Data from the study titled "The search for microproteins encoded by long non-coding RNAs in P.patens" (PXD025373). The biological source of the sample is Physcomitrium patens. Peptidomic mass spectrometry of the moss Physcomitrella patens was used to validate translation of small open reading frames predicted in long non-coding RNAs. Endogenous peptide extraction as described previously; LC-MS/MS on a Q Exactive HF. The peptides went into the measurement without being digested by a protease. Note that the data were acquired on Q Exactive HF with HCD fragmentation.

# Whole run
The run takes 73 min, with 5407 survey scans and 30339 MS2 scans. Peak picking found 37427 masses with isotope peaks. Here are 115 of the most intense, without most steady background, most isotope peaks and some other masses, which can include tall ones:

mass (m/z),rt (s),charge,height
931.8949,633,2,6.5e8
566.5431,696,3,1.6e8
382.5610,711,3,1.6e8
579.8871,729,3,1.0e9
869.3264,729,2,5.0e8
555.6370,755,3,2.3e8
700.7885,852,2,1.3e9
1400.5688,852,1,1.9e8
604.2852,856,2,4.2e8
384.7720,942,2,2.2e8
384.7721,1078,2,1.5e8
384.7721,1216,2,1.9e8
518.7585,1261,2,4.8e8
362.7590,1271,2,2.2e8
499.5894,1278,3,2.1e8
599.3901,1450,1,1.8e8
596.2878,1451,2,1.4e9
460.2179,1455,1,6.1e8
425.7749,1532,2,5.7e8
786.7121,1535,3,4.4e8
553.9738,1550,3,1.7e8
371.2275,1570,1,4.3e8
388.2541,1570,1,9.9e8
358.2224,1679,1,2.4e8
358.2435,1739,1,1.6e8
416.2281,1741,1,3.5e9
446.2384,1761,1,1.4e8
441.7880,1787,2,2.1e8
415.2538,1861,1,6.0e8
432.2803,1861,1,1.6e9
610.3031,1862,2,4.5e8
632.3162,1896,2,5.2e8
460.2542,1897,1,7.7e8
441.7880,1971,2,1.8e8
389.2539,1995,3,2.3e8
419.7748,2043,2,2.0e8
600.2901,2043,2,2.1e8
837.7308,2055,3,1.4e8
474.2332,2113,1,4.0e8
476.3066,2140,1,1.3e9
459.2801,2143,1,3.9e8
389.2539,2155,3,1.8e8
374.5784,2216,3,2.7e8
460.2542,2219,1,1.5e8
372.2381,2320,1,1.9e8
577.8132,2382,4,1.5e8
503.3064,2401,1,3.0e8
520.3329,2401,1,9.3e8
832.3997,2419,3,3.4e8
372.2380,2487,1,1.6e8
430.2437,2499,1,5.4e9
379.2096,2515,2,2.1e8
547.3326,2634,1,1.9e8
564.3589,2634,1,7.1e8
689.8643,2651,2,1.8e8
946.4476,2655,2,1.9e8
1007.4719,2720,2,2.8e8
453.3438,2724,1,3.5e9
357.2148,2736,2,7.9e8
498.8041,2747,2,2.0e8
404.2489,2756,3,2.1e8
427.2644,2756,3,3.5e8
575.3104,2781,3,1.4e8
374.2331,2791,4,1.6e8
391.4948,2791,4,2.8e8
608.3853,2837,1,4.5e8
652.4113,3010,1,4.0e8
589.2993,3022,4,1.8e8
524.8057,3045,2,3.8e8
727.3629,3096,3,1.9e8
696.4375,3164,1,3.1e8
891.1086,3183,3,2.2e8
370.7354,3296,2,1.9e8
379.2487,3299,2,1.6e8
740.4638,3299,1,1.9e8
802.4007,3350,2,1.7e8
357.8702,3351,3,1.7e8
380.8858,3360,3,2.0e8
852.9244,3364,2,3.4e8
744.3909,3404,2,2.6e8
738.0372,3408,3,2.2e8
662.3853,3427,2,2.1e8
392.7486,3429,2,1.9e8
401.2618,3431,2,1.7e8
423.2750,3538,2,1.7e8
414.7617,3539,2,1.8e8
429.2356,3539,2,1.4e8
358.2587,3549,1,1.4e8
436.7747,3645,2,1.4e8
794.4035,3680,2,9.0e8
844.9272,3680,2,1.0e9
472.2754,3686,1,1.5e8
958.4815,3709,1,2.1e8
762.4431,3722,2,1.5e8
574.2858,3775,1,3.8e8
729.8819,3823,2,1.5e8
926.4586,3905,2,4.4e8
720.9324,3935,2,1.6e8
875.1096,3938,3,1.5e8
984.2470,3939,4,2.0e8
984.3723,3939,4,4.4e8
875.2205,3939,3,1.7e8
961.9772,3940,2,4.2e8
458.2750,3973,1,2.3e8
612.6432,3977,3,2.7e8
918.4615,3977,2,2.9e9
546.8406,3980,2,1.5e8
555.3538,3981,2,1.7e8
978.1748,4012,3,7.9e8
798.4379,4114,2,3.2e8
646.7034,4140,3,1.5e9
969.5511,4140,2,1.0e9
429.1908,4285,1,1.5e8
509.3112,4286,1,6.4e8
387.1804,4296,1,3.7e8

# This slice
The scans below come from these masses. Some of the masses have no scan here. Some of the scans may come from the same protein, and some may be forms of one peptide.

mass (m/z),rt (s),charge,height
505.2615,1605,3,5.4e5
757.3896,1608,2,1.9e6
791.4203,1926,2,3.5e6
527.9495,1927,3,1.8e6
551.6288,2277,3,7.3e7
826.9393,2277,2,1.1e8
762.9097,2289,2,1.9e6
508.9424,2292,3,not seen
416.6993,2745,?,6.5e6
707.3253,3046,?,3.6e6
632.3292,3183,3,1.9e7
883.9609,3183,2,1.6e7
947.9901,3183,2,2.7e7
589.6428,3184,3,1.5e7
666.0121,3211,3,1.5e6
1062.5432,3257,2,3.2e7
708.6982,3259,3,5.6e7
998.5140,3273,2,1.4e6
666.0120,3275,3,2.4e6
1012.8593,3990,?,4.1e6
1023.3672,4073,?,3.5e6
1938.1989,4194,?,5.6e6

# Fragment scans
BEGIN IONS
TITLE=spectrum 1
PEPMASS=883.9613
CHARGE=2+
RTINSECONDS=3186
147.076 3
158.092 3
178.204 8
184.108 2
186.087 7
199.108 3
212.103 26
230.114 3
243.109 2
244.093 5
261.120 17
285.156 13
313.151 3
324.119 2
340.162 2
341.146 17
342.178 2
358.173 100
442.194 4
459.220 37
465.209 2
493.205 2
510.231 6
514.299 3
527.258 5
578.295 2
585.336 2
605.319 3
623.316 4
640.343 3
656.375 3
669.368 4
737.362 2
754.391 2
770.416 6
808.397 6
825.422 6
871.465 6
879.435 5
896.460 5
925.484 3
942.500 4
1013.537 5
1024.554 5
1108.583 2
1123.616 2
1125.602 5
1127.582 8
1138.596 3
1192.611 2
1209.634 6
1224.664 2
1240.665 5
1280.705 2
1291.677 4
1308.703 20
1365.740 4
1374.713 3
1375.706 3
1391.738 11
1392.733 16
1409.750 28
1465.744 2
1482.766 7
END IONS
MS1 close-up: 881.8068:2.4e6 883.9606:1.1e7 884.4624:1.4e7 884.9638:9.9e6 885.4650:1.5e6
Match: NAVGNALNAAKNAVTPNQ (0.99)
Peak identities:
- y1, 147.08
- a2, 158.09
- PN-CO internal, 184.11
- b2, 186.09
- TP internal, 199.11
- PN internal, 212.10
- y2-H2O, 243.11
- y2-NH3, 244.09
- y2, 261.12
- b3, 285.16
- TPN internal, 313.15
- y3-H2O, 340.16
- y3-NH3, 341.15
- b4, 342.18
- y3, 358.17
- y4-NH3, 442.19
- y4, 459.22
- b6-NH3, 510.23
- b6, 527.26
- b13^2, 605.32
- b7-NH3, 623.32
- b7, 640.34
- b8-NH3, 737.36
- b8, 754.39
- b9-NH3, 808.40
- b9, 825.42
- y8, 871.47
- b10-NH3, 879.44
- b10, 896.46
- y9, 942.50
- y10, 1013.54
- b11, 1024.55
- y11, 1127.58
- b12, 1138.60
- b13-NH3, 1192.61
- b13, 1209.63
- y12, 1240.67
- a14, 1280.71
- b14-NH3, 1291.68
- b14, 1308.70
- b15-H2O, 1391.74
- b15-NH3, 1392.73
- b15, 1409.75
- y15-NH3, 1465.74
- y15, 1482.77

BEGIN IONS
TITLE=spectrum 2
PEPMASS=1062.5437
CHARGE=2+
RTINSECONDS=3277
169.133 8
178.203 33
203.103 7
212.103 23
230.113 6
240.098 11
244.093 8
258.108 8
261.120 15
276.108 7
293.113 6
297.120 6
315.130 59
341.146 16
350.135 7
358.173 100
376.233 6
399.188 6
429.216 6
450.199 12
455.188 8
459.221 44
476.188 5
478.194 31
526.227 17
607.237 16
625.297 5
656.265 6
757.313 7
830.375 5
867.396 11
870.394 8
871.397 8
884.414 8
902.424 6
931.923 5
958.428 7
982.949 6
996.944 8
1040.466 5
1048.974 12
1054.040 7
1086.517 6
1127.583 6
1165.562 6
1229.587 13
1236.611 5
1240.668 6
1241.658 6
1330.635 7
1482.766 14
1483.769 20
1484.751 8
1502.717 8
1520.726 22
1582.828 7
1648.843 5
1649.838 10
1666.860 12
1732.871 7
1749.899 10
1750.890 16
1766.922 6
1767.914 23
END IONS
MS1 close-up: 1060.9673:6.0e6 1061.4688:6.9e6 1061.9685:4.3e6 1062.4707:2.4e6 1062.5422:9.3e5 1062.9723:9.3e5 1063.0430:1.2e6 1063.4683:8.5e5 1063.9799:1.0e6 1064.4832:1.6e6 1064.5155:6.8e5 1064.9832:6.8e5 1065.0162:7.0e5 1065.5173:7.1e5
Relative to scan 1, this peptide measures about 357.16 Da heavier. Recurring here: scan 1's y2, y4, y11, y12 and y15. Shifted by that mass: scan 1's b15 to 1766.92 (b18 here).
Match: QTQNAVGNALNAAKNAVTPNQ (0.90)
Peak identities:
- b2-H2O, 212.10
- b2, 230.11
- y2-NH3, 244.09
- y2, 261.12
- b3-NH3, 341.15
- b3, 358.17
- b4-NH3, 455.19
- y4, 459.22
- b5-NH3, 526.23
- b6-NH3, 625.30
- b9-NH3, 867.40
- parent-NH3^2, 1054.04
- y11, 1127.58
- b12-NH3, 1165.56
- y12, 1240.67
- y15, 1482.77
- y15 iso1, 1483.77
- b17-NH3, 1648.84
- b17-NH3 iso1, 1649.84
- b18-NH3, 1749.90
- b18-NH3 iso1, 1750.89
- b18, 1766.92

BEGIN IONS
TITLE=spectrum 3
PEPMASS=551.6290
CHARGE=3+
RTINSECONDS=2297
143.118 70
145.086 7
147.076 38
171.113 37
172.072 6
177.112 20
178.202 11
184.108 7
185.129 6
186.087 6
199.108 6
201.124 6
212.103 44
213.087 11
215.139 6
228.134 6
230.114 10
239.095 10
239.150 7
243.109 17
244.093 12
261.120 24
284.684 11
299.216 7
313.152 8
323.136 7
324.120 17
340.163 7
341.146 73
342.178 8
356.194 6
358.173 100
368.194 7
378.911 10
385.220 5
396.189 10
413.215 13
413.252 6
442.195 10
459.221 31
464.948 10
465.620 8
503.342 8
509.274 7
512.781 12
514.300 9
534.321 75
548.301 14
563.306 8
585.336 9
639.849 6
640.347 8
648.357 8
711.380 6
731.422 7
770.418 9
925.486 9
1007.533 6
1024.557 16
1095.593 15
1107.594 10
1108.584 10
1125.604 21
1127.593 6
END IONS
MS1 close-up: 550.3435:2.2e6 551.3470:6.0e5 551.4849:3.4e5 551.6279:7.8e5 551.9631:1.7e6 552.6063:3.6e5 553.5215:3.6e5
Relative to scan 1, the neutral mass is about 114.04 Da lighter. Shared peaks include scan 1's y1, y2, y3, y4 and y11. Moved by the same mass: that scan's b3 to 171.11 (b2 here), b4 to 228.13 (b3 here), b6 to 413.22 (b5 here), b8 to 640.35 (b7 here), b9 to 711.38 (b8 here).
Match: AVGNALNAAKNAVTPNQ (0.99)
Peak identities:
- a2, 143.12
- y1, 147.08
- b2, 171.11
- GN internal, 172.07
- PN-CO internal, 184.11
- AL internal, 185.13
- NA internal, 186.09
- TP internal, 199.11
- VT internal, 201.12
- PN internal, 212.10
- b3, 228.13
- y2-H2O, 243.11
- y2-NH3, 244.09
- y2, 261.12
- TPN internal, 313.15
- y3-H2O, 340.16
- y3-NH3, 341.15
- b4, 342.18
- GNAL internal, 356.19
- y3, 358.17
- a5, 385.22
- b5-NH3, 396.19
- b5, 413.22
- KNAV internal, 413.25
- y4-NH3, 442.20
- y4, 459.22
- b6-NH3, 509.27
- b11^2, 512.78
- b12^2, 548.30
- b14-NH3^2, 639.85
- b7, 640.35
- b14^2, 648.36
- b8, 711.38
- b11-NH3, 1007.53
- b11, 1024.56
- b12, 1095.59
- y11, 1127.59

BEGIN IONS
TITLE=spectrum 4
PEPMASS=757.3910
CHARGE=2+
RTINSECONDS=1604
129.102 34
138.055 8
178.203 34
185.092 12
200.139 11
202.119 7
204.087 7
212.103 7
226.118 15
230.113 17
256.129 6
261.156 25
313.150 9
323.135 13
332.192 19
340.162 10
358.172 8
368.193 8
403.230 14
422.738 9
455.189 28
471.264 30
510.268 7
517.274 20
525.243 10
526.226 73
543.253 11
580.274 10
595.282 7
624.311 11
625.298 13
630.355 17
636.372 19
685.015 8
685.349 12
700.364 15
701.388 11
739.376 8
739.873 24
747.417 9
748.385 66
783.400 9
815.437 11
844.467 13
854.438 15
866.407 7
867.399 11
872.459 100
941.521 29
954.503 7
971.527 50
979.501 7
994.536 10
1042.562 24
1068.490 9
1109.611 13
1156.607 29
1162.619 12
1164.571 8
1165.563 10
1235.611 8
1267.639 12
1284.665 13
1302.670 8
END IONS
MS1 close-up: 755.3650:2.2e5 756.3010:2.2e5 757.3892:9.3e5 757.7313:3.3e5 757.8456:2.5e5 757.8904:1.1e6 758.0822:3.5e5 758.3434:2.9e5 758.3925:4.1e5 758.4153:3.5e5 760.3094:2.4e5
Compared with scan 2, the neutral mass is about 610.31 Da lighter. Recurring here: that scan's b2 and b3. Moved by the same mass: scan 2's y11 to 517.27 (y5 here), y12 to 630.36 (y6 here), y15 to 872.46 (y9 here).
Match: QTQNAVGNALNAAKN (0.99)
Peak identities:
- AK internal, 200.14
- a2, 202.12
- b2-H2O, 212.10
- b2, 230.11
- y2, 261.16
- y3, 332.19
- b3-H2O, 340.16
- b3, 358.17
- y4, 403.23
- b4-NH3, 455.19
- y5, 517.27
- b5-H2O, 525.24
- b5-NH3, 526.23
- b5, 543.25
- b6-H2O, 624.31
- b6-NH3, 625.30
- y6, 630.36
- y7, 701.39
- parent-H2O^2, 748.39
- y8, 815.44
- b9-H2O, 866.41
- b9-NH3, 867.40
- y9, 872.46
- y10-NH3, 954.50
- y10, 971.53
- b10-H2O, 979.50
- y11, 1042.56
- y12, 1156.61
- b12-H2O, 1164.57
- b12-NH3, 1165.56
- b13-H2O, 1235.61
- y13-NH3, 1267.64
- y13, 1284.67
Probably mixed in: KDPPPPPPPAPAPAPPPPRPPPS, 3+, precursor 757.75. Ions: y7 747.42, y8 844.47, y9 941.52, b10 994.54, y11 1109.61, b12 1162.62

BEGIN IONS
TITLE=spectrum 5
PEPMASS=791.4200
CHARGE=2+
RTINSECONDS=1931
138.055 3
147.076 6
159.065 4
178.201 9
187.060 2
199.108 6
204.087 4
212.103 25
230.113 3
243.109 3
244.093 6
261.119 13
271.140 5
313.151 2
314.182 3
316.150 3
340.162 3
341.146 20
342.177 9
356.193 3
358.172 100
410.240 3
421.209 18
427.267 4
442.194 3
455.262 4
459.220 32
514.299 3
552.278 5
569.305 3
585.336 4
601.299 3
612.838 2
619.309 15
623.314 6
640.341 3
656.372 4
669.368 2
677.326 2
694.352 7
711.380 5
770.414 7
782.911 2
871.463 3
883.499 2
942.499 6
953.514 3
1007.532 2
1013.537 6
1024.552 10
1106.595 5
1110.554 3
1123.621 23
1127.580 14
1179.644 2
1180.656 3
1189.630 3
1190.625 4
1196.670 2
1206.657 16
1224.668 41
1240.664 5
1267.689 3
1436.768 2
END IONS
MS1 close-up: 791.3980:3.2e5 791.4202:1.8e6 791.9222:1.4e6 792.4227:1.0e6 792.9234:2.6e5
Against scan 3, the neutral mass is about 71.04 Da lighter. Shared peaks include that scan's y1, y2, y3, y4 and y11. Shifted by that mass: that scan's b4 to 271.14 (b3 here), b5 to 342.18 (b4 here), b7 to 569.31 (b6 here), b8 to 640.34 (b7 here), b11 to 953.51 (b10 here).
Match: VGNALNAAKNAVTPNQ (0.99)
Peak identities:
- y1, 147.08
- TP internal, 199.11
- PN internal, 212.10
- y2-H2O, 243.11
- y2-NH3, 244.09
- y2, 261.12
- b3, 271.14
- TPN internal, 313.15
- a4, 314.18
- y3-H2O, 340.16
- y3-NH3, 341.15
- b4, 342.18
- GNAL internal, 356.19
- y3, 358.17
- a5, 427.27
- y4-NH3, 442.19
- b5, 455.26
- y4, 459.22
- b6-NH3, 552.28
- b6, 569.31
- b13^2, 612.84
- b7-NH3, 623.31
- b7, 640.34
- b8-NH3, 694.35
- b8, 711.38
- parent-NH3^2, 782.91
- y8, 871.46
- y9, 942.50
- b10, 953.51
- b11-NH3, 1007.53
- y10, 1013.54
- b11, 1024.55
- b12-NH3, 1106.60
- y11-NH3, 1110.55
- b12, 1123.62
- y11, 1127.58
- a13, 1196.67
- b13-H2O, 1206.66
- b13, 1224.67
- y12, 1240.66

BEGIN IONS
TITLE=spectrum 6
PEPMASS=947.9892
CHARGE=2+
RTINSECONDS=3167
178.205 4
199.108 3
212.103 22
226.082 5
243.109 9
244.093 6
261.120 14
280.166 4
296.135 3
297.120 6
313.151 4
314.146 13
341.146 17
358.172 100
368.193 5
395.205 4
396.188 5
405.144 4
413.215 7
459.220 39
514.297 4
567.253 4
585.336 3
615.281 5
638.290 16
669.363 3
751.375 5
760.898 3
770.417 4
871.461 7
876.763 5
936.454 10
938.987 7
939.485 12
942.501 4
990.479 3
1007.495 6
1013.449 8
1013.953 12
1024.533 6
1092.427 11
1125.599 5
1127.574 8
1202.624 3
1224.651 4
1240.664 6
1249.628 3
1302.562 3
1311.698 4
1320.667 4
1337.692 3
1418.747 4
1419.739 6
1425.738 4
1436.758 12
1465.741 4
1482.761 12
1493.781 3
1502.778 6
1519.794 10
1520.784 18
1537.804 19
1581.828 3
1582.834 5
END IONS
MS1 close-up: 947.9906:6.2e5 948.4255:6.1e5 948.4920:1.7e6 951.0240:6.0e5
Against scan 1, the neutral mass is about 128.06 Da heavier. Recurring here: scan 1's y2, y3, y4, y8, y9, y11, y12 and y15. Moved by the same mass: scan 1's b2 to 314.15 (b3 here), b3 to 413.22 (b4 here), b13 to 1337.69 (b14 here), b14 to 1436.76 (b15 here), b15 to 1537.80 (b16 here).
Match: QNAVGNALNAAKNAVTPNQ (0.99)
Peak identities:
- TP internal, 199.11
- PN internal, 212.10
- b2-NH3, 226.08
- b2, 243.11
- y2-NH3, 244.09
- y2, 261.12
- b3-H2O, 296.14
- b3-NH3, 297.12
- TPN internal, 313.15
- b3, 314.15
- y3-NH3, 341.15
- y3, 358.17
- b4-H2O, 395.21
- b4-NH3, 396.19
- b4, 413.22
- y4, 459.22
- b6-NH3, 567.25
- b7-NH3, 638.29
- b8-NH3, 751.38
- b16-NH3^2, 760.90
- y8, 871.46
- b10-NH3, 936.45
- parent-H2O^2, 938.99
- parent-NH3^2, 939.49
- y9, 942.50
- b11-NH3, 1007.50
- y11, 1127.57
- y12, 1240.66
- b13-NH3, 1249.63
- y13, 1311.70
- b14-NH3, 1320.67
- b14, 1337.69
- b15-H2O, 1418.75
- b15-NH3, 1419.74
- y14, 1425.74
- b15, 1436.76
- y15-NH3, 1465.74
- y15, 1482.76
- b16-H2O, 1519.79
- b16-NH3, 1520.78
- b16, 1537.80
- y16, 1581.83
- y16 iso1, 1582.83

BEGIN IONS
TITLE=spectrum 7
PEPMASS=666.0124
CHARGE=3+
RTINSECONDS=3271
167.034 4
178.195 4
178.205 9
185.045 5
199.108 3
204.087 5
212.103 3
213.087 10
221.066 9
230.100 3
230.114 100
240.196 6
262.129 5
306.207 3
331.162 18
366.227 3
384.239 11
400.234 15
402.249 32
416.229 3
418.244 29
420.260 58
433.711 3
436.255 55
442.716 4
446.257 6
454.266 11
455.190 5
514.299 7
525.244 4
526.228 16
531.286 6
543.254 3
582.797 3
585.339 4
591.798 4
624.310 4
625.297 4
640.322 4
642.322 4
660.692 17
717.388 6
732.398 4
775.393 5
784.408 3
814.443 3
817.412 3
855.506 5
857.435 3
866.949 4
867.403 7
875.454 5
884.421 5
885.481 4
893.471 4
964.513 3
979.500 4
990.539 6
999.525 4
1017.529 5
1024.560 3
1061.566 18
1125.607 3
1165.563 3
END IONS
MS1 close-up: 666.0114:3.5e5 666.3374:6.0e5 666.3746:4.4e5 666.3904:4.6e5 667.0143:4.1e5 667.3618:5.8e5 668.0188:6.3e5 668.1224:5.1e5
Relative to scan 2, the neutral mass is about 128.06 Da lighter. Recurring here: scan 2's b2. Moved by the same mass: scan 2's y4 to 331.16 (y3 here), y11 to 999.53 (y10 here).
Match: QTQNAVGNALNAAKNAVTPN (0.90)
Peak identities:
- b2-H2O, 212.10
- b2-NH3, 213.09
- b2, 230.11
- y3, 331.16
- b4-NH3, 455.19
- b5-H2O, 525.24
- b5-NH3, 526.23
- b5, 543.25
- b6-H2O, 624.31
- b6-NH3, 625.30
- b6, 642.32
- b16-NH3^2, 775.39
- y8, 814.44
- b9-NH3, 867.40
- b18-NH3^2, 875.45
- b9, 884.42
- y9, 885.48
- b10-H2O, 979.50
- y10, 999.53
- b12-NH3, 1165.56

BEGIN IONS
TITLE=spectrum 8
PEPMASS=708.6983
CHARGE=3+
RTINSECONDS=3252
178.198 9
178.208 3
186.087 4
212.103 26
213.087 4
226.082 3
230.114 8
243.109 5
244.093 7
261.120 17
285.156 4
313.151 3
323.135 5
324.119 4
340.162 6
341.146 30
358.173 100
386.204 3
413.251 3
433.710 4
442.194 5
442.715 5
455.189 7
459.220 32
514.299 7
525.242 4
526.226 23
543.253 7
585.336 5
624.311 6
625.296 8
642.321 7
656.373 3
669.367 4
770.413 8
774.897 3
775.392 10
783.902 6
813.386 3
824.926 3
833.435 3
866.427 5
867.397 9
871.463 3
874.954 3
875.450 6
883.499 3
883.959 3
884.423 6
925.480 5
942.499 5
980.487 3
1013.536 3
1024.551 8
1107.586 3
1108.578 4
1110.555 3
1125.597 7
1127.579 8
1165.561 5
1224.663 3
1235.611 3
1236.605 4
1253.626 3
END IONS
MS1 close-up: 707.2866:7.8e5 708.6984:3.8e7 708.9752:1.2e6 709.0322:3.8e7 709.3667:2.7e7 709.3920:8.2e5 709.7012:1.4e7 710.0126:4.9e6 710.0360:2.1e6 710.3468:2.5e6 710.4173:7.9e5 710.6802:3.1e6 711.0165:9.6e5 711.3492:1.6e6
Same neutral mass as scan 2, in a different charge state and at about the same time. The peaks in common include scan 2's b2, b3, y2, y4 and y11.
Match: QTQNAVGNALNAAKNAVTPNQ (0.99)
Peak identities:
- NA internal, 186.09
- b2-H2O, 212.10
- b2-NH3, 213.09
- b2, 230.11
- y2-H2O, 243.11
- y2-NH3, 244.09
- y2, 261.12
- NAV internal, 285.16
- TPN internal, 313.15
- b3-H2O, 340.16
- b3-NH3, 341.15
- b3, 358.17
- NAVT internal, 386.20
- KNAV internal, 413.25
- y4-NH3, 442.19
- b4-NH3, 455.19
- y4, 459.22
- b5-H2O, 525.24
- b5-NH3, 526.23
- b5, 543.25
- b6-H2O, 624.31
- b6-NH3, 625.30
- b6, 642.32
- b16-H2O^2, 774.90
- b16-NH3^2, 775.39
- b16^2, 783.90
- b8, 813.39
- b17-NH3^2, 824.93
- b17^2, 833.44
- b9-NH3, 867.40
- y8, 871.46
- b18-H2O^2, 874.95
- b18-NH3^2, 875.45
- b18^2, 883.96
- b9, 884.42
- y9-NH3, 925.48
- y9, 942.50
- b10-NH3, 980.49
- y10, 1013.54
- y11-NH3, 1110.56
- y11, 1127.58
- b12-NH3, 1165.56
- b13-H2O, 1235.61
- b13-NH3, 1236.61
- b13, 1253.63

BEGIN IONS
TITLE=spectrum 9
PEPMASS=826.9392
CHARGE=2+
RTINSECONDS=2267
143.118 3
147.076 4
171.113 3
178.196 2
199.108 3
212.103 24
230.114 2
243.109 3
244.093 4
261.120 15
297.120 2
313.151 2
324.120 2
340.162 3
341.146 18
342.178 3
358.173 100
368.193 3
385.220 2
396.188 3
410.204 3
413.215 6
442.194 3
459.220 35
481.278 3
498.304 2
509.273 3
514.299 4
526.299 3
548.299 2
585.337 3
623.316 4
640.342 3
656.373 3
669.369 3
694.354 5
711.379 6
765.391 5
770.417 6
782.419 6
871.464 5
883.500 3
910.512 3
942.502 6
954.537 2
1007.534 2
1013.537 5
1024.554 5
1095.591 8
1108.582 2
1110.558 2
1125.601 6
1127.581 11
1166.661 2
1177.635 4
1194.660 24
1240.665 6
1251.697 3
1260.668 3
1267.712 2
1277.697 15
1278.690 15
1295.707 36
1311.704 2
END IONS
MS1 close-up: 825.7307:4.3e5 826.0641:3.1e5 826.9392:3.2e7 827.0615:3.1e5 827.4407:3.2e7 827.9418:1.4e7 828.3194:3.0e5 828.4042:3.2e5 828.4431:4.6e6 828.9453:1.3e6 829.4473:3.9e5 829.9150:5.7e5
The same neutral mass as scan 3, at another charge. The peaks in common include that scan's b11, b12, b12^2, y1, y2, y3, y4 and y11.
Match: AVGNALNAAKNAVTPNQ (0.99)
Peak identities:
- a2, 143.12
- y1, 147.08
- b2, 171.11
- TP internal, 199.11
- PN internal, 212.10
- y2-H2O, 243.11
- y2-NH3, 244.09
- y2, 261.12
- TPN internal, 313.15
- y3-H2O, 340.16
- y3-NH3, 341.15
- b4, 342.18
- y3, 358.17
- a5, 385.22
- b5-NH3, 396.19
- b5, 413.22
- y4-NH3, 442.19
- y4, 459.22
- a6, 498.30
- b6-NH3, 509.27
- b6, 526.30
- b12^2, 548.30
- b7-NH3, 623.32
- b7, 640.34
- b8-NH3, 694.35
- b8, 711.38
- b9-NH3, 765.39
- b9, 782.42
- y8, 871.46
- b10, 910.51
- y9, 942.50
- b11-NH3, 1007.53
- y10, 1013.54
- b11, 1024.55
- b12, 1095.59
- y11-NH3, 1110.56
- y11, 1127.58
- a13, 1166.66
- b13-NH3, 1177.64
- b13, 1194.66
- y12, 1240.67
- a14, 1267.71
- b14-H2O, 1277.70
- b14-NH3, 1278.69
- b14, 1295.71
- y13, 1311.70

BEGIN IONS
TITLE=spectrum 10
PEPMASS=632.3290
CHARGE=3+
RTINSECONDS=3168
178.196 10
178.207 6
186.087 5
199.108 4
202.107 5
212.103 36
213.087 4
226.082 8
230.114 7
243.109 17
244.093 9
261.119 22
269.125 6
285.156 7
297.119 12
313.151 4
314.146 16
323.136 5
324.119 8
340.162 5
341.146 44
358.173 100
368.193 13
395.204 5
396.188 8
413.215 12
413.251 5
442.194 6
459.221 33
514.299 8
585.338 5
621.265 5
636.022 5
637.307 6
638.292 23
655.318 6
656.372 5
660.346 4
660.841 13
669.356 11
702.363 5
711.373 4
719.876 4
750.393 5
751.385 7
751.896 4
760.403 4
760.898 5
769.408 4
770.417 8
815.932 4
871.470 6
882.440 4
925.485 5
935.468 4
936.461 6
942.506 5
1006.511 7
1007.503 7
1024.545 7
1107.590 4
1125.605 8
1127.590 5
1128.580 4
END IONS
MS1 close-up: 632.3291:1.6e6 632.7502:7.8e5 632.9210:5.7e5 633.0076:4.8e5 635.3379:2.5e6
Same neutral mass as scan 6, at another charge and at about the same time. Shared peaks include that scan's b3, b4, y2, y3, y4, y8, y9 and y11.
Match: QNAVGNALNAAKNAVTPNQ (0.99)
Peak identities:
- NA internal, 186.09
- TP internal, 199.11
- PN internal, 212.10
- b2-NH3, 226.08
- b2, 243.11
- y2-NH3, 244.09
- y2, 261.12
- NAV internal, 285.16
- b3-NH3, 297.12
- TPN internal, 313.15
- b3, 314.15
- y3-H2O, 340.16
- y3-NH3, 341.15
- y3, 358.17
- b4-H2O, 395.20
- b4-NH3, 396.19
- b4, 413.22
- KNAV internal, 413.25
- y4-NH3, 442.19
- y4, 459.22
- b7-H2O, 637.31
- b7-NH3, 638.29
- b7, 655.32
- b14-H2O^2, 660.35
- b14-NH3^2, 660.84
- b14^2, 669.36
- b8-H2O, 750.39
- b16-H2O^2, 760.40
- b16-NH3^2, 760.90
- b16^2, 769.41
- y8, 871.47
- b9, 882.44
- y9-NH3, 925.49
- b10-H2O, 935.47
- b10-NH3, 936.46
- y9, 942.51
- b11-H2O, 1006.51
- b11-NH3, 1007.50
- y11, 1127.59

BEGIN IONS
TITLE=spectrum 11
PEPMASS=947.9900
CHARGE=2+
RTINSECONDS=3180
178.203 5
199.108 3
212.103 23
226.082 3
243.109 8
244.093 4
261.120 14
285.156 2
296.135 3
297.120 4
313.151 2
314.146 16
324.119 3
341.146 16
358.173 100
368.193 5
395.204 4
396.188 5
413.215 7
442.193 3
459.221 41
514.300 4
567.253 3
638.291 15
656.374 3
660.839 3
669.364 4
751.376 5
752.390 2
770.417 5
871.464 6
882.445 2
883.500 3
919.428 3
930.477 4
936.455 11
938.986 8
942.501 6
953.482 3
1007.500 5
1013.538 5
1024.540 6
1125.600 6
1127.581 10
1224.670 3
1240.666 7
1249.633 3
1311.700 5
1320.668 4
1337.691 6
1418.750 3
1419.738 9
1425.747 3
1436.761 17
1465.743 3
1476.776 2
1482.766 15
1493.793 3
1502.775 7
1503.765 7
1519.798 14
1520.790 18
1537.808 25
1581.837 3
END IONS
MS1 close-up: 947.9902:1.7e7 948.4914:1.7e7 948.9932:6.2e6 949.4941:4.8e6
The same neutral mass as scan 10, at another charge and at about the same time. The peaks in common include scan 10's b4, b9, y2, y3, y4, y8, y9 and y11.
Match: QNAVGNALNAAKNAVTPNQ (0.99)
Peak identities:
- TP internal, 199.11
- PN internal, 212.10
- b2-NH3, 226.08
- b2, 243.11
- y2-NH3, 244.09
- y2, 261.12
- NAV internal, 285.16
- b3-H2O, 296.14
- b3-NH3, 297.12
- TPN internal, 313.15
- b3, 314.15
- y3-NH3, 341.15
- y3, 358.17
- b4-H2O, 395.20
- b4-NH3, 396.19
- b4, 413.22
- y4-NH3, 442.19
- y4, 459.22
- b6-NH3, 567.25
- b7-NH3, 638.29
- b14-NH3^2, 660.84
- b8-NH3, 751.38
- y8, 871.46
- b9, 882.45
- b10-NH3, 936.46
- parent-H2O^2, 938.99
- y9, 942.50
- b10, 953.48
- b11-NH3, 1007.50
- y10, 1013.54
- y11, 1127.58
- y12, 1240.67
- b13-NH3, 1249.63
- y13, 1311.70
- b14-NH3, 1320.67
- b14, 1337.69
- b15-H2O, 1418.75
- b15-NH3, 1419.74
- y14, 1425.75
- b15, 1436.76
- y15-NH3, 1465.74
- y15, 1482.77
- b16-H2O, 1519.80
- b16-NH3, 1520.79
- b16, 1537.81
- y16, 1581.84

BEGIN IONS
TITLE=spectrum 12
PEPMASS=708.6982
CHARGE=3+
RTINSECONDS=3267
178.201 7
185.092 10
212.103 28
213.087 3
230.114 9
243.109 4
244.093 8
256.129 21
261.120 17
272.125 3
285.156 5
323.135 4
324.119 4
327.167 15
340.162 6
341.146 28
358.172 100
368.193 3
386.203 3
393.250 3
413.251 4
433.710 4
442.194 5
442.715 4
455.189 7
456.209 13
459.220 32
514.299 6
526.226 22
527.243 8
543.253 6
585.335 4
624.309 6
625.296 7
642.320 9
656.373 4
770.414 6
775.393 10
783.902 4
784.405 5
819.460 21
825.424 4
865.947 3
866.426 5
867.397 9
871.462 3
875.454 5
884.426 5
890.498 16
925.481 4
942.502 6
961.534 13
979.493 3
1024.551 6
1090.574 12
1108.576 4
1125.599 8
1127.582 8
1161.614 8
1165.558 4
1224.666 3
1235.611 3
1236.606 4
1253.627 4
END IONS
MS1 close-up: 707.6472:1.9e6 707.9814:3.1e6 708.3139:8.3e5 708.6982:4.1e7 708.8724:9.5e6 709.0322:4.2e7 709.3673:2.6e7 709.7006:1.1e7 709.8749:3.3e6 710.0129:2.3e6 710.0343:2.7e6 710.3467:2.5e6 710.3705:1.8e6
Same neutral mass as scan 2, in a different charge state and at about the same time. The peaks in common include scan 2's b2, b3, y2, y4 and y11.
Match: QTQNAVGNALNAAKNAVTPNQ (0.99)
Peak identities:
- b2-H2O, 212.10
- b2-NH3, 213.09
- b2, 230.11
- y2-H2O, 243.11
- y2-NH3, 244.09
- y2, 261.12
- NAV internal, 285.16
- b3-H2O, 340.16
- b3-NH3, 341.15
- b3, 358.17
- NAVT internal, 386.20
- KNAV internal, 413.25
- y4-NH3, 442.19
- b4-NH3, 455.19
- y4, 459.22
- b5-NH3, 526.23
- b5, 543.25
- b6-H2O, 624.31
- b6-NH3, 625.30
- b6, 642.32
- b16-NH3^2, 775.39
- b16^2, 783.90
- b16^2 iso1, 784.41
- b9-NH3, 867.40
- y8, 871.46
- b18-NH3^2, 875.45
- b9, 884.43
- y9-NH3, 925.48
- y9, 942.50
- b10-H2O, 979.49
- y11, 1127.58
- b12-NH3, 1165.56
- b13-H2O, 1235.61
- b13-NH3, 1236.61
- b13, 1253.63

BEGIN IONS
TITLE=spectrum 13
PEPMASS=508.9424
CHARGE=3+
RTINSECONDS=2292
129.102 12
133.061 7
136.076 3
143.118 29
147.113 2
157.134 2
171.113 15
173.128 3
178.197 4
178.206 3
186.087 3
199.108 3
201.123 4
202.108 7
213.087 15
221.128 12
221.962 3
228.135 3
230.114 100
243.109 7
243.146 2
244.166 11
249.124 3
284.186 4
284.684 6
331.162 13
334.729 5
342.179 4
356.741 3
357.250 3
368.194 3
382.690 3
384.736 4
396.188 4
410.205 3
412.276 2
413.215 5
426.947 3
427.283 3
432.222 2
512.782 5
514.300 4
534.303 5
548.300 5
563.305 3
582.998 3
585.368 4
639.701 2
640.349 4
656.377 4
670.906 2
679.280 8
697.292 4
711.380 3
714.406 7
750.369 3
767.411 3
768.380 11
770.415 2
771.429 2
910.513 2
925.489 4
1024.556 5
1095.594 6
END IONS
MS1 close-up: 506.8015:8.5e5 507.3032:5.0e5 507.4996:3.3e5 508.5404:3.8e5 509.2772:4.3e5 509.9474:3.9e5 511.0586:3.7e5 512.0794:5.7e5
Relative to scan 9, the neutral mass is about 128.06 Da lighter. The peaks in common include that scan's b4, b5, b7, b8, b10, b11, b12 and b12^2. Shifted by that mass: scan 9's y2 to 133.06 (y1 here), y3 to 230.11 (y2 here), y4 to 331.16 (y3 here).
Match: AVGNALNAAKNAVTPN (0.99)
Peak identities:
- y1, 133.06
- a2, 143.12
- b2, 171.11
- VT-CO internal, 173.13
- NA internal, 186.09
- TP internal, 199.11
- VT internal, 201.12
- y2-NH3, 213.09
- b3, 228.14
- y2, 230.11
- GNA internal, 243.11
- KN internal, 243.15
- y3, 331.16
- b4, 342.18
- b5-NH3, 396.19
- b5, 413.22
- b11^2, 512.78
- b12^2, 548.30
- b7, 640.35
- b8, 711.38
- b10, 910.51
- b11, 1024.56
- b12, 1095.59

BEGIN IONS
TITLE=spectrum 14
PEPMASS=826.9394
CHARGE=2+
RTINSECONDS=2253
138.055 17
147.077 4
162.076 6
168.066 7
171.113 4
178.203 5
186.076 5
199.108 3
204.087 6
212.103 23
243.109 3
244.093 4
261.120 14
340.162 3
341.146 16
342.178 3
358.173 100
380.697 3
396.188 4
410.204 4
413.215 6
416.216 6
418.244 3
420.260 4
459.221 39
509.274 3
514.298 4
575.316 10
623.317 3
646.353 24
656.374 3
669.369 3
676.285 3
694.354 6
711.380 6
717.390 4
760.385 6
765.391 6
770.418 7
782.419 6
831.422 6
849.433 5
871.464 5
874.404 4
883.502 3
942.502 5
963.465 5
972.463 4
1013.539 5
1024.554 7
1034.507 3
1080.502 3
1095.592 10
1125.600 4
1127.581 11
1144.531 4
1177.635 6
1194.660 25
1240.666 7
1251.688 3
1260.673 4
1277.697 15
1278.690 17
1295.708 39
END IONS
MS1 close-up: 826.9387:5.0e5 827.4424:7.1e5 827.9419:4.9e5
The same precursor as scan 9 and at about the same time. The peaks in common include that scan's y2, y3, y4, y8, y9, y10, y11 and y12.
Match: AVGNALNAAKNAVTPNQ (0.99)
Peak identities:
- y1, 147.08
- b2, 171.11
- TP internal, 199.11
- PN internal, 212.10
- y2-H2O, 243.11
- y2-NH3, 244.09
- y2, 261.12
- y3-H2O, 340.16
- y3-NH3, 341.15
- b4, 342.18
- y3, 358.17
- b5-NH3, 396.19
- b5, 413.22
- y4, 459.22
- b6-NH3, 509.27
- b7-NH3, 623.32
- b8-NH3, 694.35
- b8, 711.38
- b9-NH3, 765.39
- b9, 782.42
- y8, 871.46
- y9, 942.50
- y10, 1013.54
- b11, 1024.55
- b12, 1095.59
- y11, 1127.58
- b13-NH3, 1177.64
- b13, 1194.66
- y12, 1240.67
- b14-H2O, 1277.70
- b14-NH3, 1278.69
- b14, 1295.71

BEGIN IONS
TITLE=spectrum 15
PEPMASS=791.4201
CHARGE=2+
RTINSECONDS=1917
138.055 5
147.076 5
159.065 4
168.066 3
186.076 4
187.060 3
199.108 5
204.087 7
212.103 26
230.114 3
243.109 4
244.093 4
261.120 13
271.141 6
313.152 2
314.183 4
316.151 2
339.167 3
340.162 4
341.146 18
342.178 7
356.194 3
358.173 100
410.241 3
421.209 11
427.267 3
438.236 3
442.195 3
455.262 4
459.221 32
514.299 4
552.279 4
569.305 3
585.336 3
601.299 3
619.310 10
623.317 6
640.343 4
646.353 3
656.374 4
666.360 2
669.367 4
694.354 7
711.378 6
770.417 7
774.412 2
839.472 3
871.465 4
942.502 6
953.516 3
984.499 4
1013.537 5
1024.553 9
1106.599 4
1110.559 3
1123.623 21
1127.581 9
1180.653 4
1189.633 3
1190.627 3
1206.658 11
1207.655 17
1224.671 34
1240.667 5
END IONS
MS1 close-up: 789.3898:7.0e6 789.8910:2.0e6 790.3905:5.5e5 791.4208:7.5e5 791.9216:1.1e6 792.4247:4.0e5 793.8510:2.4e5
The same precursor as scan 5 and at about the same time. Recurring here: scan 5's y2, y3, y4, y8, y9, y10, y11 and y12.
Match: VGNALNAAKNAVTPNQ (0.99)
Peak identities:
- y1, 147.08
- TP internal, 199.11
- PN internal, 212.10
- y2-H2O, 243.11
- y2-NH3, 244.09
- y2, 261.12
- b3, 271.14
- TPN internal, 313.15
- a4, 314.18
- y3-H2O, 340.16
- y3-NH3, 341.15
- b4, 342.18
- GNAL internal, 356.19
- y3, 358.17
- a5, 427.27
- b5-NH3, 438.24
- y4-NH3, 442.20
- b5, 455.26
- y4, 459.22
- b6-NH3, 552.28
- b6, 569.31
- b7-NH3, 623.32
- b7, 640.34
- b8-NH3, 694.35
- b8, 711.38
- b9, 839.47
- y8, 871.47
- y9, 942.50
- b10, 953.52
- y10, 1013.54
- b11, 1024.55
- b12-NH3, 1106.60
- y11-NH3, 1110.56
- b12, 1123.62
- y11, 1127.58
- b13-H2O, 1206.66
- b13-NH3, 1207.66
- b13, 1224.67
- y12, 1240.67

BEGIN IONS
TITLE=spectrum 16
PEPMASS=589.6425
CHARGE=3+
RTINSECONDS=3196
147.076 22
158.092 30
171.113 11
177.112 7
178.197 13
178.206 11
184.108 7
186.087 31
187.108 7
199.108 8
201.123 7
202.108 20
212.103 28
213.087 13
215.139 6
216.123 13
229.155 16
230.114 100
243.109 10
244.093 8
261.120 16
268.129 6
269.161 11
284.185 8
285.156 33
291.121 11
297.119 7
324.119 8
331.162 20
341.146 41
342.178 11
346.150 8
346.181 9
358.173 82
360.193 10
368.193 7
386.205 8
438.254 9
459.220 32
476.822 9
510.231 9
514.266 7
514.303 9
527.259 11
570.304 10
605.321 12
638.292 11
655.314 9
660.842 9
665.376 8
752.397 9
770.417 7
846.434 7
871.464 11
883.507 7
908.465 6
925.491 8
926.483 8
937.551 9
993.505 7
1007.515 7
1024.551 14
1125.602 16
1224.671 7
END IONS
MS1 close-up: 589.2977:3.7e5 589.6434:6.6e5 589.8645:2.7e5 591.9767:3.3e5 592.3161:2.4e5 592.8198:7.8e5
Same neutral mass as scan 1, in a different charge state and at about the same time. The peaks in common include scan 1's b6, b11, b13^2, y1, y2, y3, y4 and y8.
Match: NAVGNALNAAKNAVTPNQ (0.99)
Peak identities:
- y1, 147.08
- a2, 158.09
- AV internal, 171.11
- PN-CO internal, 184.11
- b2, 186.09
- TP internal, 199.11
- VT internal, 201.12
- PN internal, 212.10
- y2-H2O, 243.11
- y2-NH3, 244.09
- y2, 261.12
- b3-NH3, 268.13
- b3, 285.16
- y3-NH3, 341.15
- b4, 342.18
- y3, 358.17
- NAVT internal, 386.21
- y4, 459.22
- b6-NH3, 510.23
- b6, 527.26
- b13^2, 605.32
- y8, 871.46
- b11, 1024.55

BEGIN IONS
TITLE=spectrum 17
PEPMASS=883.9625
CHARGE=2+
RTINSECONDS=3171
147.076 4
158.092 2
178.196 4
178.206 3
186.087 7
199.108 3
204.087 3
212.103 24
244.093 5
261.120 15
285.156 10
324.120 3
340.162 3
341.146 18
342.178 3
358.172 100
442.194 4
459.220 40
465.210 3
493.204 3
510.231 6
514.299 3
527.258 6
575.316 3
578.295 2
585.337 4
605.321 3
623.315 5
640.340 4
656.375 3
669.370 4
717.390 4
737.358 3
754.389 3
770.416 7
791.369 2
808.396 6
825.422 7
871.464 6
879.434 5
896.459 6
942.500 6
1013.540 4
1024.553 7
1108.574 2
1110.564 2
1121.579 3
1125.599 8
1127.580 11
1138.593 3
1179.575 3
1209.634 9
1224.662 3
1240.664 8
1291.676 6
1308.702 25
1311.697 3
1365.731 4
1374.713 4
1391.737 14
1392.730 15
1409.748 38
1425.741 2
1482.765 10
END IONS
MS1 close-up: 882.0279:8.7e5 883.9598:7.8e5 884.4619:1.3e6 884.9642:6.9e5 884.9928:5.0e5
The same precursor as scan 1 and at about the same time. Recurring here: scan 1's y3, y4, y8, y9, y10, y11, y12 and y15.
Match: NAVGNALNAAKNAVTPNQ (0.99)
Peak identities:
- y1, 147.08
- a2, 158.09
- b2, 186.09
- TP internal, 199.11
- PN internal, 212.10
- y2-NH3, 244.09
- y2, 261.12
- b3, 285.16
- y3-H2O, 340.16
- y3-NH3, 341.15
- b4, 342.18
- y3, 358.17
- y4-NH3, 442.19
- y4, 459.22
- b6-NH3, 510.23
- b6, 527.26
- b13^2, 605.32
- b7-NH3, 623.32
- b7, 640.34
- b8-NH3, 737.36
- b8, 754.39
- b9-NH3, 808.40
- b9, 825.42
- y8, 871.46
- b10-NH3, 879.43
- b10, 896.46
- y9, 942.50
- y10, 1013.54
- b11, 1024.55
- y11-NH3, 1110.56
- b12-NH3, 1121.58
- y11, 1127.58
- b12, 1138.59
- b13, 1209.63
- y12, 1240.66
- b14-NH3, 1291.68
- b14, 1308.70
- y13, 1311.70
- b15-H2O, 1391.74
- b15-NH3, 1392.73
- b15, 1409.75
- y14, 1425.74
- y15, 1482.77

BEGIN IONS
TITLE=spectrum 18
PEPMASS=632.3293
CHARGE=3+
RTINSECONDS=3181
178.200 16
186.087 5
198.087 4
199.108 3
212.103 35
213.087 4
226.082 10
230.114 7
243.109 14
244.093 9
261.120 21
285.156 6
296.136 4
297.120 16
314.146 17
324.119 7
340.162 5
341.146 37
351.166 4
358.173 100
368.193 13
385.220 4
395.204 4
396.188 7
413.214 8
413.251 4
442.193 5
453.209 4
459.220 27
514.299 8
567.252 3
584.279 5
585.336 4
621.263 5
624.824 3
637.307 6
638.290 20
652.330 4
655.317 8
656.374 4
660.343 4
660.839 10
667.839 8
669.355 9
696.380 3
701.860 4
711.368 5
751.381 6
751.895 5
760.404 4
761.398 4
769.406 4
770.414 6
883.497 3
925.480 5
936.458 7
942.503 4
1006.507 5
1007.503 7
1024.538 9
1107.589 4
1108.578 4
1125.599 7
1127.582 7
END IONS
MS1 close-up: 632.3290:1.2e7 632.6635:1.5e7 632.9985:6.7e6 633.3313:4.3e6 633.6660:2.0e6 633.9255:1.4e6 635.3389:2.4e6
Same neutral mass as scan 11, in a different charge state and at about the same time. Shared peaks include that scan's b2, b3, b4, y2, y3, y4, y9 and y11.
Match: QNAVGNALNAAKNAVTPNQ (0.99)
Peak identities:
- NA internal, 186.09
- TP internal, 199.11
- PN internal, 212.10
- b2-NH3, 226.08
- b2, 243.11
- y2-NH3, 244.09
- y2, 261.12
- NAV internal, 285.16
- b3-H2O, 296.14
- b3-NH3, 297.12
- b3, 314.15
- y3-H2O, 340.16
- y3-NH3, 341.15
- y3, 358.17
- a4, 385.22
- b4-H2O, 395.20
- b4-NH3, 396.19
- b4, 413.21
- KNAV internal, 413.25
- y4-NH3, 442.19
- b5-NH3, 453.21
- y4, 459.22
- b6-NH3, 567.25
- b6, 584.28
- b13-H2O^2, 624.82
- b7-H2O, 637.31
- b7-NH3, 638.29
- b7, 655.32
- b14-H2O^2, 660.34
- b14-NH3^2, 660.84
- b14^2, 669.36
- b8-NH3, 751.38
- b16-H2O^2, 760.40
- b16^2, 769.41
- y9-NH3, 925.48
- b10-NH3, 936.46
- y9, 942.50
- b11-H2O, 1006.51
- y11, 1127.58

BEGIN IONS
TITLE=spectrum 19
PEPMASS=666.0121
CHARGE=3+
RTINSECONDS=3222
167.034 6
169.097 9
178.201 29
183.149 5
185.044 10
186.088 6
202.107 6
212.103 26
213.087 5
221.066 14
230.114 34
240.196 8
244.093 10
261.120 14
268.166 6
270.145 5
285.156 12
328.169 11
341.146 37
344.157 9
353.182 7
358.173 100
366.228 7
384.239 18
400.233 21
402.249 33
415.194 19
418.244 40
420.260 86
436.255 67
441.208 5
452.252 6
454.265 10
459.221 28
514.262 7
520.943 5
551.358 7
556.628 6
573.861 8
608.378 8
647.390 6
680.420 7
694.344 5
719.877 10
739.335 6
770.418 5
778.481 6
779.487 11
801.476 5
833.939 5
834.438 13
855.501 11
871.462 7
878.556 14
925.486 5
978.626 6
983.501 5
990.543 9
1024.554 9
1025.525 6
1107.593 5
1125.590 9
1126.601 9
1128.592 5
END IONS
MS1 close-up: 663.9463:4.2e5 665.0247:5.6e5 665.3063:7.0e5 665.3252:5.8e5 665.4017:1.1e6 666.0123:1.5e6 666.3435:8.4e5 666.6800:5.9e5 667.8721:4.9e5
Relative to scan 18, the neutral mass is about 101.05 Da heavier. Recurring here: scan 18's y2, y3 and y4. Moved by the same mass, divided by the ion's charge: scan 18's b2 to 344.16 (b3 here), b3 to 415.19 (b4 here), b4 to 514.26 (b5 here), b14^2 to 719.88 (b15^2 here).
Match: TQNAVGNALNAAKNAVTPNQ (0.99)
Peak identities:
- b2-H2O, 212.10
- b2-NH3, 213.09
- b2, 230.11
- y2-NH3, 244.09
- y2, 261.12
- NAV internal, 285.16
- y3-NH3, 341.15
- b3, 344.16
- y3, 358.17
- b4, 415.19
- y4-H2O, 441.21
- y4, 459.22
- b5, 514.26
- b15^2, 719.88
- b8-NH3, 739.34
- y8, 871.46
- b19^2, 925.49
- b10, 983.50

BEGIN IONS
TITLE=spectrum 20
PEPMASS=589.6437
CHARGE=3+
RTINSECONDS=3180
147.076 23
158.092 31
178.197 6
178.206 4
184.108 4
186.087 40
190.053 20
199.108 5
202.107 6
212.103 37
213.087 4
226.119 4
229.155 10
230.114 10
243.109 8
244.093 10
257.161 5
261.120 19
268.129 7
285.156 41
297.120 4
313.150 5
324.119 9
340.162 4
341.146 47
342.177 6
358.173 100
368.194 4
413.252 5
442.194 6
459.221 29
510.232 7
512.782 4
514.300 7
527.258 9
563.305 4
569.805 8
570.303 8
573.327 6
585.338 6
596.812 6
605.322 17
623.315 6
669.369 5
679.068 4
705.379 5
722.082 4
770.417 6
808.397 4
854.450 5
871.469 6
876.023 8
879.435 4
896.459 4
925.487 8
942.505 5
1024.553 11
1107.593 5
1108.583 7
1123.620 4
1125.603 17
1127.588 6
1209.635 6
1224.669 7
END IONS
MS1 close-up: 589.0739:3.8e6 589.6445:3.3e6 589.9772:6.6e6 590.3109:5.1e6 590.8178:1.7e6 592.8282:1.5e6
The same neutral mass as scan 17, in a different charge state and at about the same time. Recurring here: scan 17's b13^2, y1, y2, y3, y4, y8, y9 and y11.
Match: NAVGNALNAAKNAVTPNQ (0.99)
Peak identities:
- y1, 147.08
- a2, 158.09
- PN-CO internal, 184.11
- b2, 186.09
- TP internal, 199.11
- PN internal, 212.10
- y2-H2O, 243.11
- y2-NH3, 244.09
- a3, 257.16
- y2, 261.12
- b3-NH3, 268.13
- b3, 285.16
- TPN internal, 313.15
- y3-H2O, 340.16
- y3-NH3, 341.15
- b4, 342.18
- y3, 358.17
- KNAV internal, 413.25
- y4-NH3, 442.19
- y4, 459.22
- b6-NH3, 510.23
- b11^2, 512.78
- b6, 527.26
- b12^2, 569.81
- b12^2 iso1, 570.30
- b13-NH3^2, 596.81
- b13^2, 605.32
- b7-NH3, 623.32
- b15^2, 705.38
- b9-NH3, 808.40
- y8, 871.47
- b10-NH3, 879.44
- b10, 896.46
- y9, 942.51
- b11, 1024.55
- y11, 1127.59
- b13, 1209.64

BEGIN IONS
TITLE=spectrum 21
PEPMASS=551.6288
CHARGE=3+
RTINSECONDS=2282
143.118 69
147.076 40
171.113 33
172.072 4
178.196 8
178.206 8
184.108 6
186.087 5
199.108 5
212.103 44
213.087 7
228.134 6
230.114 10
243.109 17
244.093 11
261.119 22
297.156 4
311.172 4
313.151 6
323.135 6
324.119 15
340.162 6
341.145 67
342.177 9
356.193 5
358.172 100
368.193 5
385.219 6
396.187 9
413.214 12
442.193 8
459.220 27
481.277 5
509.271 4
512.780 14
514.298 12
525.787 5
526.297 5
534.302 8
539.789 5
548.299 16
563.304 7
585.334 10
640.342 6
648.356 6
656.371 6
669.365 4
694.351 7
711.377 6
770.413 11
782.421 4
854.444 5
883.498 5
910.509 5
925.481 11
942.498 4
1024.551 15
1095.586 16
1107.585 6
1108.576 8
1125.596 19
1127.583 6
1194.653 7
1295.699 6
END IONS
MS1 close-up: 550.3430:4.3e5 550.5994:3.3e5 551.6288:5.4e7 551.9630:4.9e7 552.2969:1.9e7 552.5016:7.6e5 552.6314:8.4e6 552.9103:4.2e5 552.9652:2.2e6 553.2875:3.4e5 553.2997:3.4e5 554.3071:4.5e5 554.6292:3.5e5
The same neutral mass as scan 14, at another charge and at about the same time. Shared peaks include that scan's b13, b14, y1, y2, y3, y4, y9 and y11.
Match: AVGNALNAAKNAVTPNQ (0.99)
Peak identities:
- a2, 143.12
- y1, 147.08
- b2, 171.11
- GN internal, 172.07
- PN-CO internal, 184.11
- NA internal, 186.09
- TP internal, 199.11
- PN internal, 212.10
- b3, 228.13
- y2-H2O, 243.11
- y2-NH3, 244.09
- y2, 261.12
- TPN internal, 313.15
- y3-H2O, 340.16
- y3-NH3, 341.15
- b4, 342.18
- GNAL internal, 356.19
- y3, 358.17
- a5, 385.22
- b5-NH3, 396.19
- b5, 413.21
- y4-NH3, 442.19
- y4, 459.22
- b6-NH3, 509.27
- b11^2, 512.78
- b6, 526.30
- b12-NH3^2, 539.79
- b12^2, 548.30
- b7, 640.34
- b14^2, 648.36
- b8-NH3, 694.35
- b8, 711.38
- b9, 782.42
- y8-NH3, 854.44
- b10, 910.51
- y9-NH3, 925.48
- y9, 942.50
- b11, 1024.55
- b12, 1095.59
- y11, 1127.58
- b13, 1194.65
- b14, 1295.70

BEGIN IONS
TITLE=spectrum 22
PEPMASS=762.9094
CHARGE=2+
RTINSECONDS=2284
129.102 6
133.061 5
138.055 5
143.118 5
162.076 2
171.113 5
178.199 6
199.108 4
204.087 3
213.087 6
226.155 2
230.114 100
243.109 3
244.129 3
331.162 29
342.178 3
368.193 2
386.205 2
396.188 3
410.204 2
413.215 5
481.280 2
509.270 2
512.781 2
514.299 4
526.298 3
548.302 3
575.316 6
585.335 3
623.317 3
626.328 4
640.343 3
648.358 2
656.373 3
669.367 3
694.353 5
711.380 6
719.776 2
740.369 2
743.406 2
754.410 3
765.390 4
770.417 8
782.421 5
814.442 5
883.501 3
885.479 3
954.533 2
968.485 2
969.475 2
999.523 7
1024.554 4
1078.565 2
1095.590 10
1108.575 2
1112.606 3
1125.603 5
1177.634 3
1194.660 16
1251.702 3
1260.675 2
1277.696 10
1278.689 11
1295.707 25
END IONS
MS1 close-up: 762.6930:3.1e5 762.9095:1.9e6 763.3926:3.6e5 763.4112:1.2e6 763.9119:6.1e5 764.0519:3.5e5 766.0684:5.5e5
The same neutral mass as scan 13, at another charge and at about the same time. Recurring here: scan 13's b8, b11, b11^2, b12, b12^2, y1, y2 and y3.
Match: AVGNALNAAKNAVTPN (0.99)
Peak identities:
- y1, 133.06
- a2, 143.12
- b2, 171.11
- TP internal, 199.11
- y2-NH3, 213.09
- y2, 230.11
- GNA internal, 243.11
- y3, 331.16
- b4, 342.18
- NAVT internal, 386.21
- b5-NH3, 396.19
- b5, 413.22
- b6-NH3, 509.27
- b11^2, 512.78
- b6, 526.30
- b12^2, 548.30
- b7-NH3, 623.32
- b7, 640.34
- b14^2, 648.36
- b8-NH3, 694.35
- b8, 711.38
- y7, 743.41
- b9-NH3, 765.39
- b9, 782.42
- y8, 814.44
- y9, 885.48
- y10, 999.52
- b11, 1024.55
- b12-NH3, 1078.57
- b12, 1095.59
- y11, 1112.61
- b13-NH3, 1177.63
- b13, 1194.66
- b14-H2O, 1277.70
- b14-NH3, 1278.69
- b14, 1295.71

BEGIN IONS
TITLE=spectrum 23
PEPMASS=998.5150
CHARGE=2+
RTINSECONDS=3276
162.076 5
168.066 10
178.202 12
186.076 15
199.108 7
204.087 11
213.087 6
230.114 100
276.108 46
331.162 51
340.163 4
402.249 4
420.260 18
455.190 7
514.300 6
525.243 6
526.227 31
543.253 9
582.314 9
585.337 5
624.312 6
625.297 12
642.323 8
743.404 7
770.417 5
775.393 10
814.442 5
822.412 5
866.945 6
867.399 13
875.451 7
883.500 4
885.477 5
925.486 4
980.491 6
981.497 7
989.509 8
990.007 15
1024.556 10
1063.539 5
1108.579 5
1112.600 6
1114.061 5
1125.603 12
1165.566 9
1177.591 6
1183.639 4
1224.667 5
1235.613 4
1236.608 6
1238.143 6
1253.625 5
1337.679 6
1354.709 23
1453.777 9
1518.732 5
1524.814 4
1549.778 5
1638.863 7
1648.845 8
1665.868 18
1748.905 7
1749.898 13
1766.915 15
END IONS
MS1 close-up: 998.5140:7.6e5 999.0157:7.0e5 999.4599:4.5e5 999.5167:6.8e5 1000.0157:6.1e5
Same neutral mass as scan 7, in a different charge state and at about the same time. The peaks in common include scan 7's b2, b5, b6, y3, y8 and y9.
Match: QTQNAVGNALNAAKNAVTPN (0.99)
Peak identities:
- TP internal, 199.11
- b2-NH3, 213.09
- b2, 230.11
- y3, 331.16
- b3-H2O, 340.16
- b4-NH3, 455.19
- b5-H2O, 525.24
- b5-NH3, 526.23
- b5, 543.25
- b6-H2O, 624.31
- b6-NH3, 625.30
- b6, 642.32
- y7, 743.40
- b16-NH3^2, 775.39
- y8, 814.44
- b9-NH3, 867.40
- b18-NH3^2, 875.45
- y9, 885.48
- y19-H2O^2, 925.49
- parent-H2O^2, 989.51
- parent-NH3^2, 990.01
- y11, 1112.60
- b12-NH3, 1165.57
- y12, 1183.64
- b13-H2O, 1235.61
- b13-NH3, 1236.61
- b13, 1253.63
- y14-NH3, 1337.68
- y14, 1354.71
- y15, 1453.78
- y16, 1524.81
- b16-NH3, 1549.78
- y17, 1638.86
- b17-NH3, 1648.85
- b17, 1665.87
- b18-H2O, 1748.91
- b18-NH3, 1749.90
- b18, 1766.92

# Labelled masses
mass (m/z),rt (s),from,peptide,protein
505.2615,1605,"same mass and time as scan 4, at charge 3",QTQNAVGNALNAAKN,Uncharacterized protein (A9S6V7)
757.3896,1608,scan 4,QTQNAVGNALNAAKN,Uncharacterized protein (A9S6V7)
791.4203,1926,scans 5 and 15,VGNALNAAKNAVTPNQ,Uncharacterized protein (A9S6V7)
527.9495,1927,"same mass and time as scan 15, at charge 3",VGNALNAAKNAVTPNQ,Uncharacterized protein (A9S6V7)
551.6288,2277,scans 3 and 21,AVGNALNAAKNAVTPNQ,Uncharacterized protein (A9S6V7)
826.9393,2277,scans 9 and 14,AVGNALNAAKNAVTPNQ,Uncharacterized protein (A9S6V7)
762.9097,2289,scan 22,AVGNALNAAKNAVTPN,Uncharacterized protein (A9S6V7)
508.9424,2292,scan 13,AVGNALNAAKNAVTPN,Uncharacterized protein (A9S6V7)
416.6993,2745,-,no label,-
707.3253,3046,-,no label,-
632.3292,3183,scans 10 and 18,QNAVGNALNAAKNAVTPNQ,Uncharacterized protein (A9S6V7)
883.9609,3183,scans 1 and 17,NAVGNALNAAKNAVTPNQ,Uncharacterized protein (A9S6V7)
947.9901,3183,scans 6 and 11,QNAVGNALNAAKNAVTPNQ,Uncharacterized protein (A9S6V7)
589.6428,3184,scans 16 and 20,NAVGNALNAAKNAVTPNQ,Uncharacterized protein (A9S6V7)
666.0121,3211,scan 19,TQNAVGNALNAAKNAVTPNQ,Uncharacterized protein (A9S6V7)
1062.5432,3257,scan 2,QTQNAVGNALNAAKNAVTPNQ,Uncharacterized protein (A9S6V7)
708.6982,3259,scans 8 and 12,QTQNAVGNALNAAKNAVTPNQ,Uncharacterized protein (A9S6V7)
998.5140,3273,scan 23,QTQNAVGNALNAAKNAVTPN,Uncharacterized protein (A9S6V7)
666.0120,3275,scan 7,QTQNAVGNALNAAKNAVTPN,Uncharacterized protein (A9S6V7)
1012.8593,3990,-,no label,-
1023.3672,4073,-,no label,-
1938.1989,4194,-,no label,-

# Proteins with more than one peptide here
- Scans 1, 2, 3, 4, 5, 6, 7, 8, 9, 10, 11, 12, 13, 14, 15, 16, 17, 18, 19, 20, 21, 22 and 23: 9 peptides of Uncharacterized protein (LOC112290713, A9S6V7). These scans cover residues 119-139 of its 139 residues.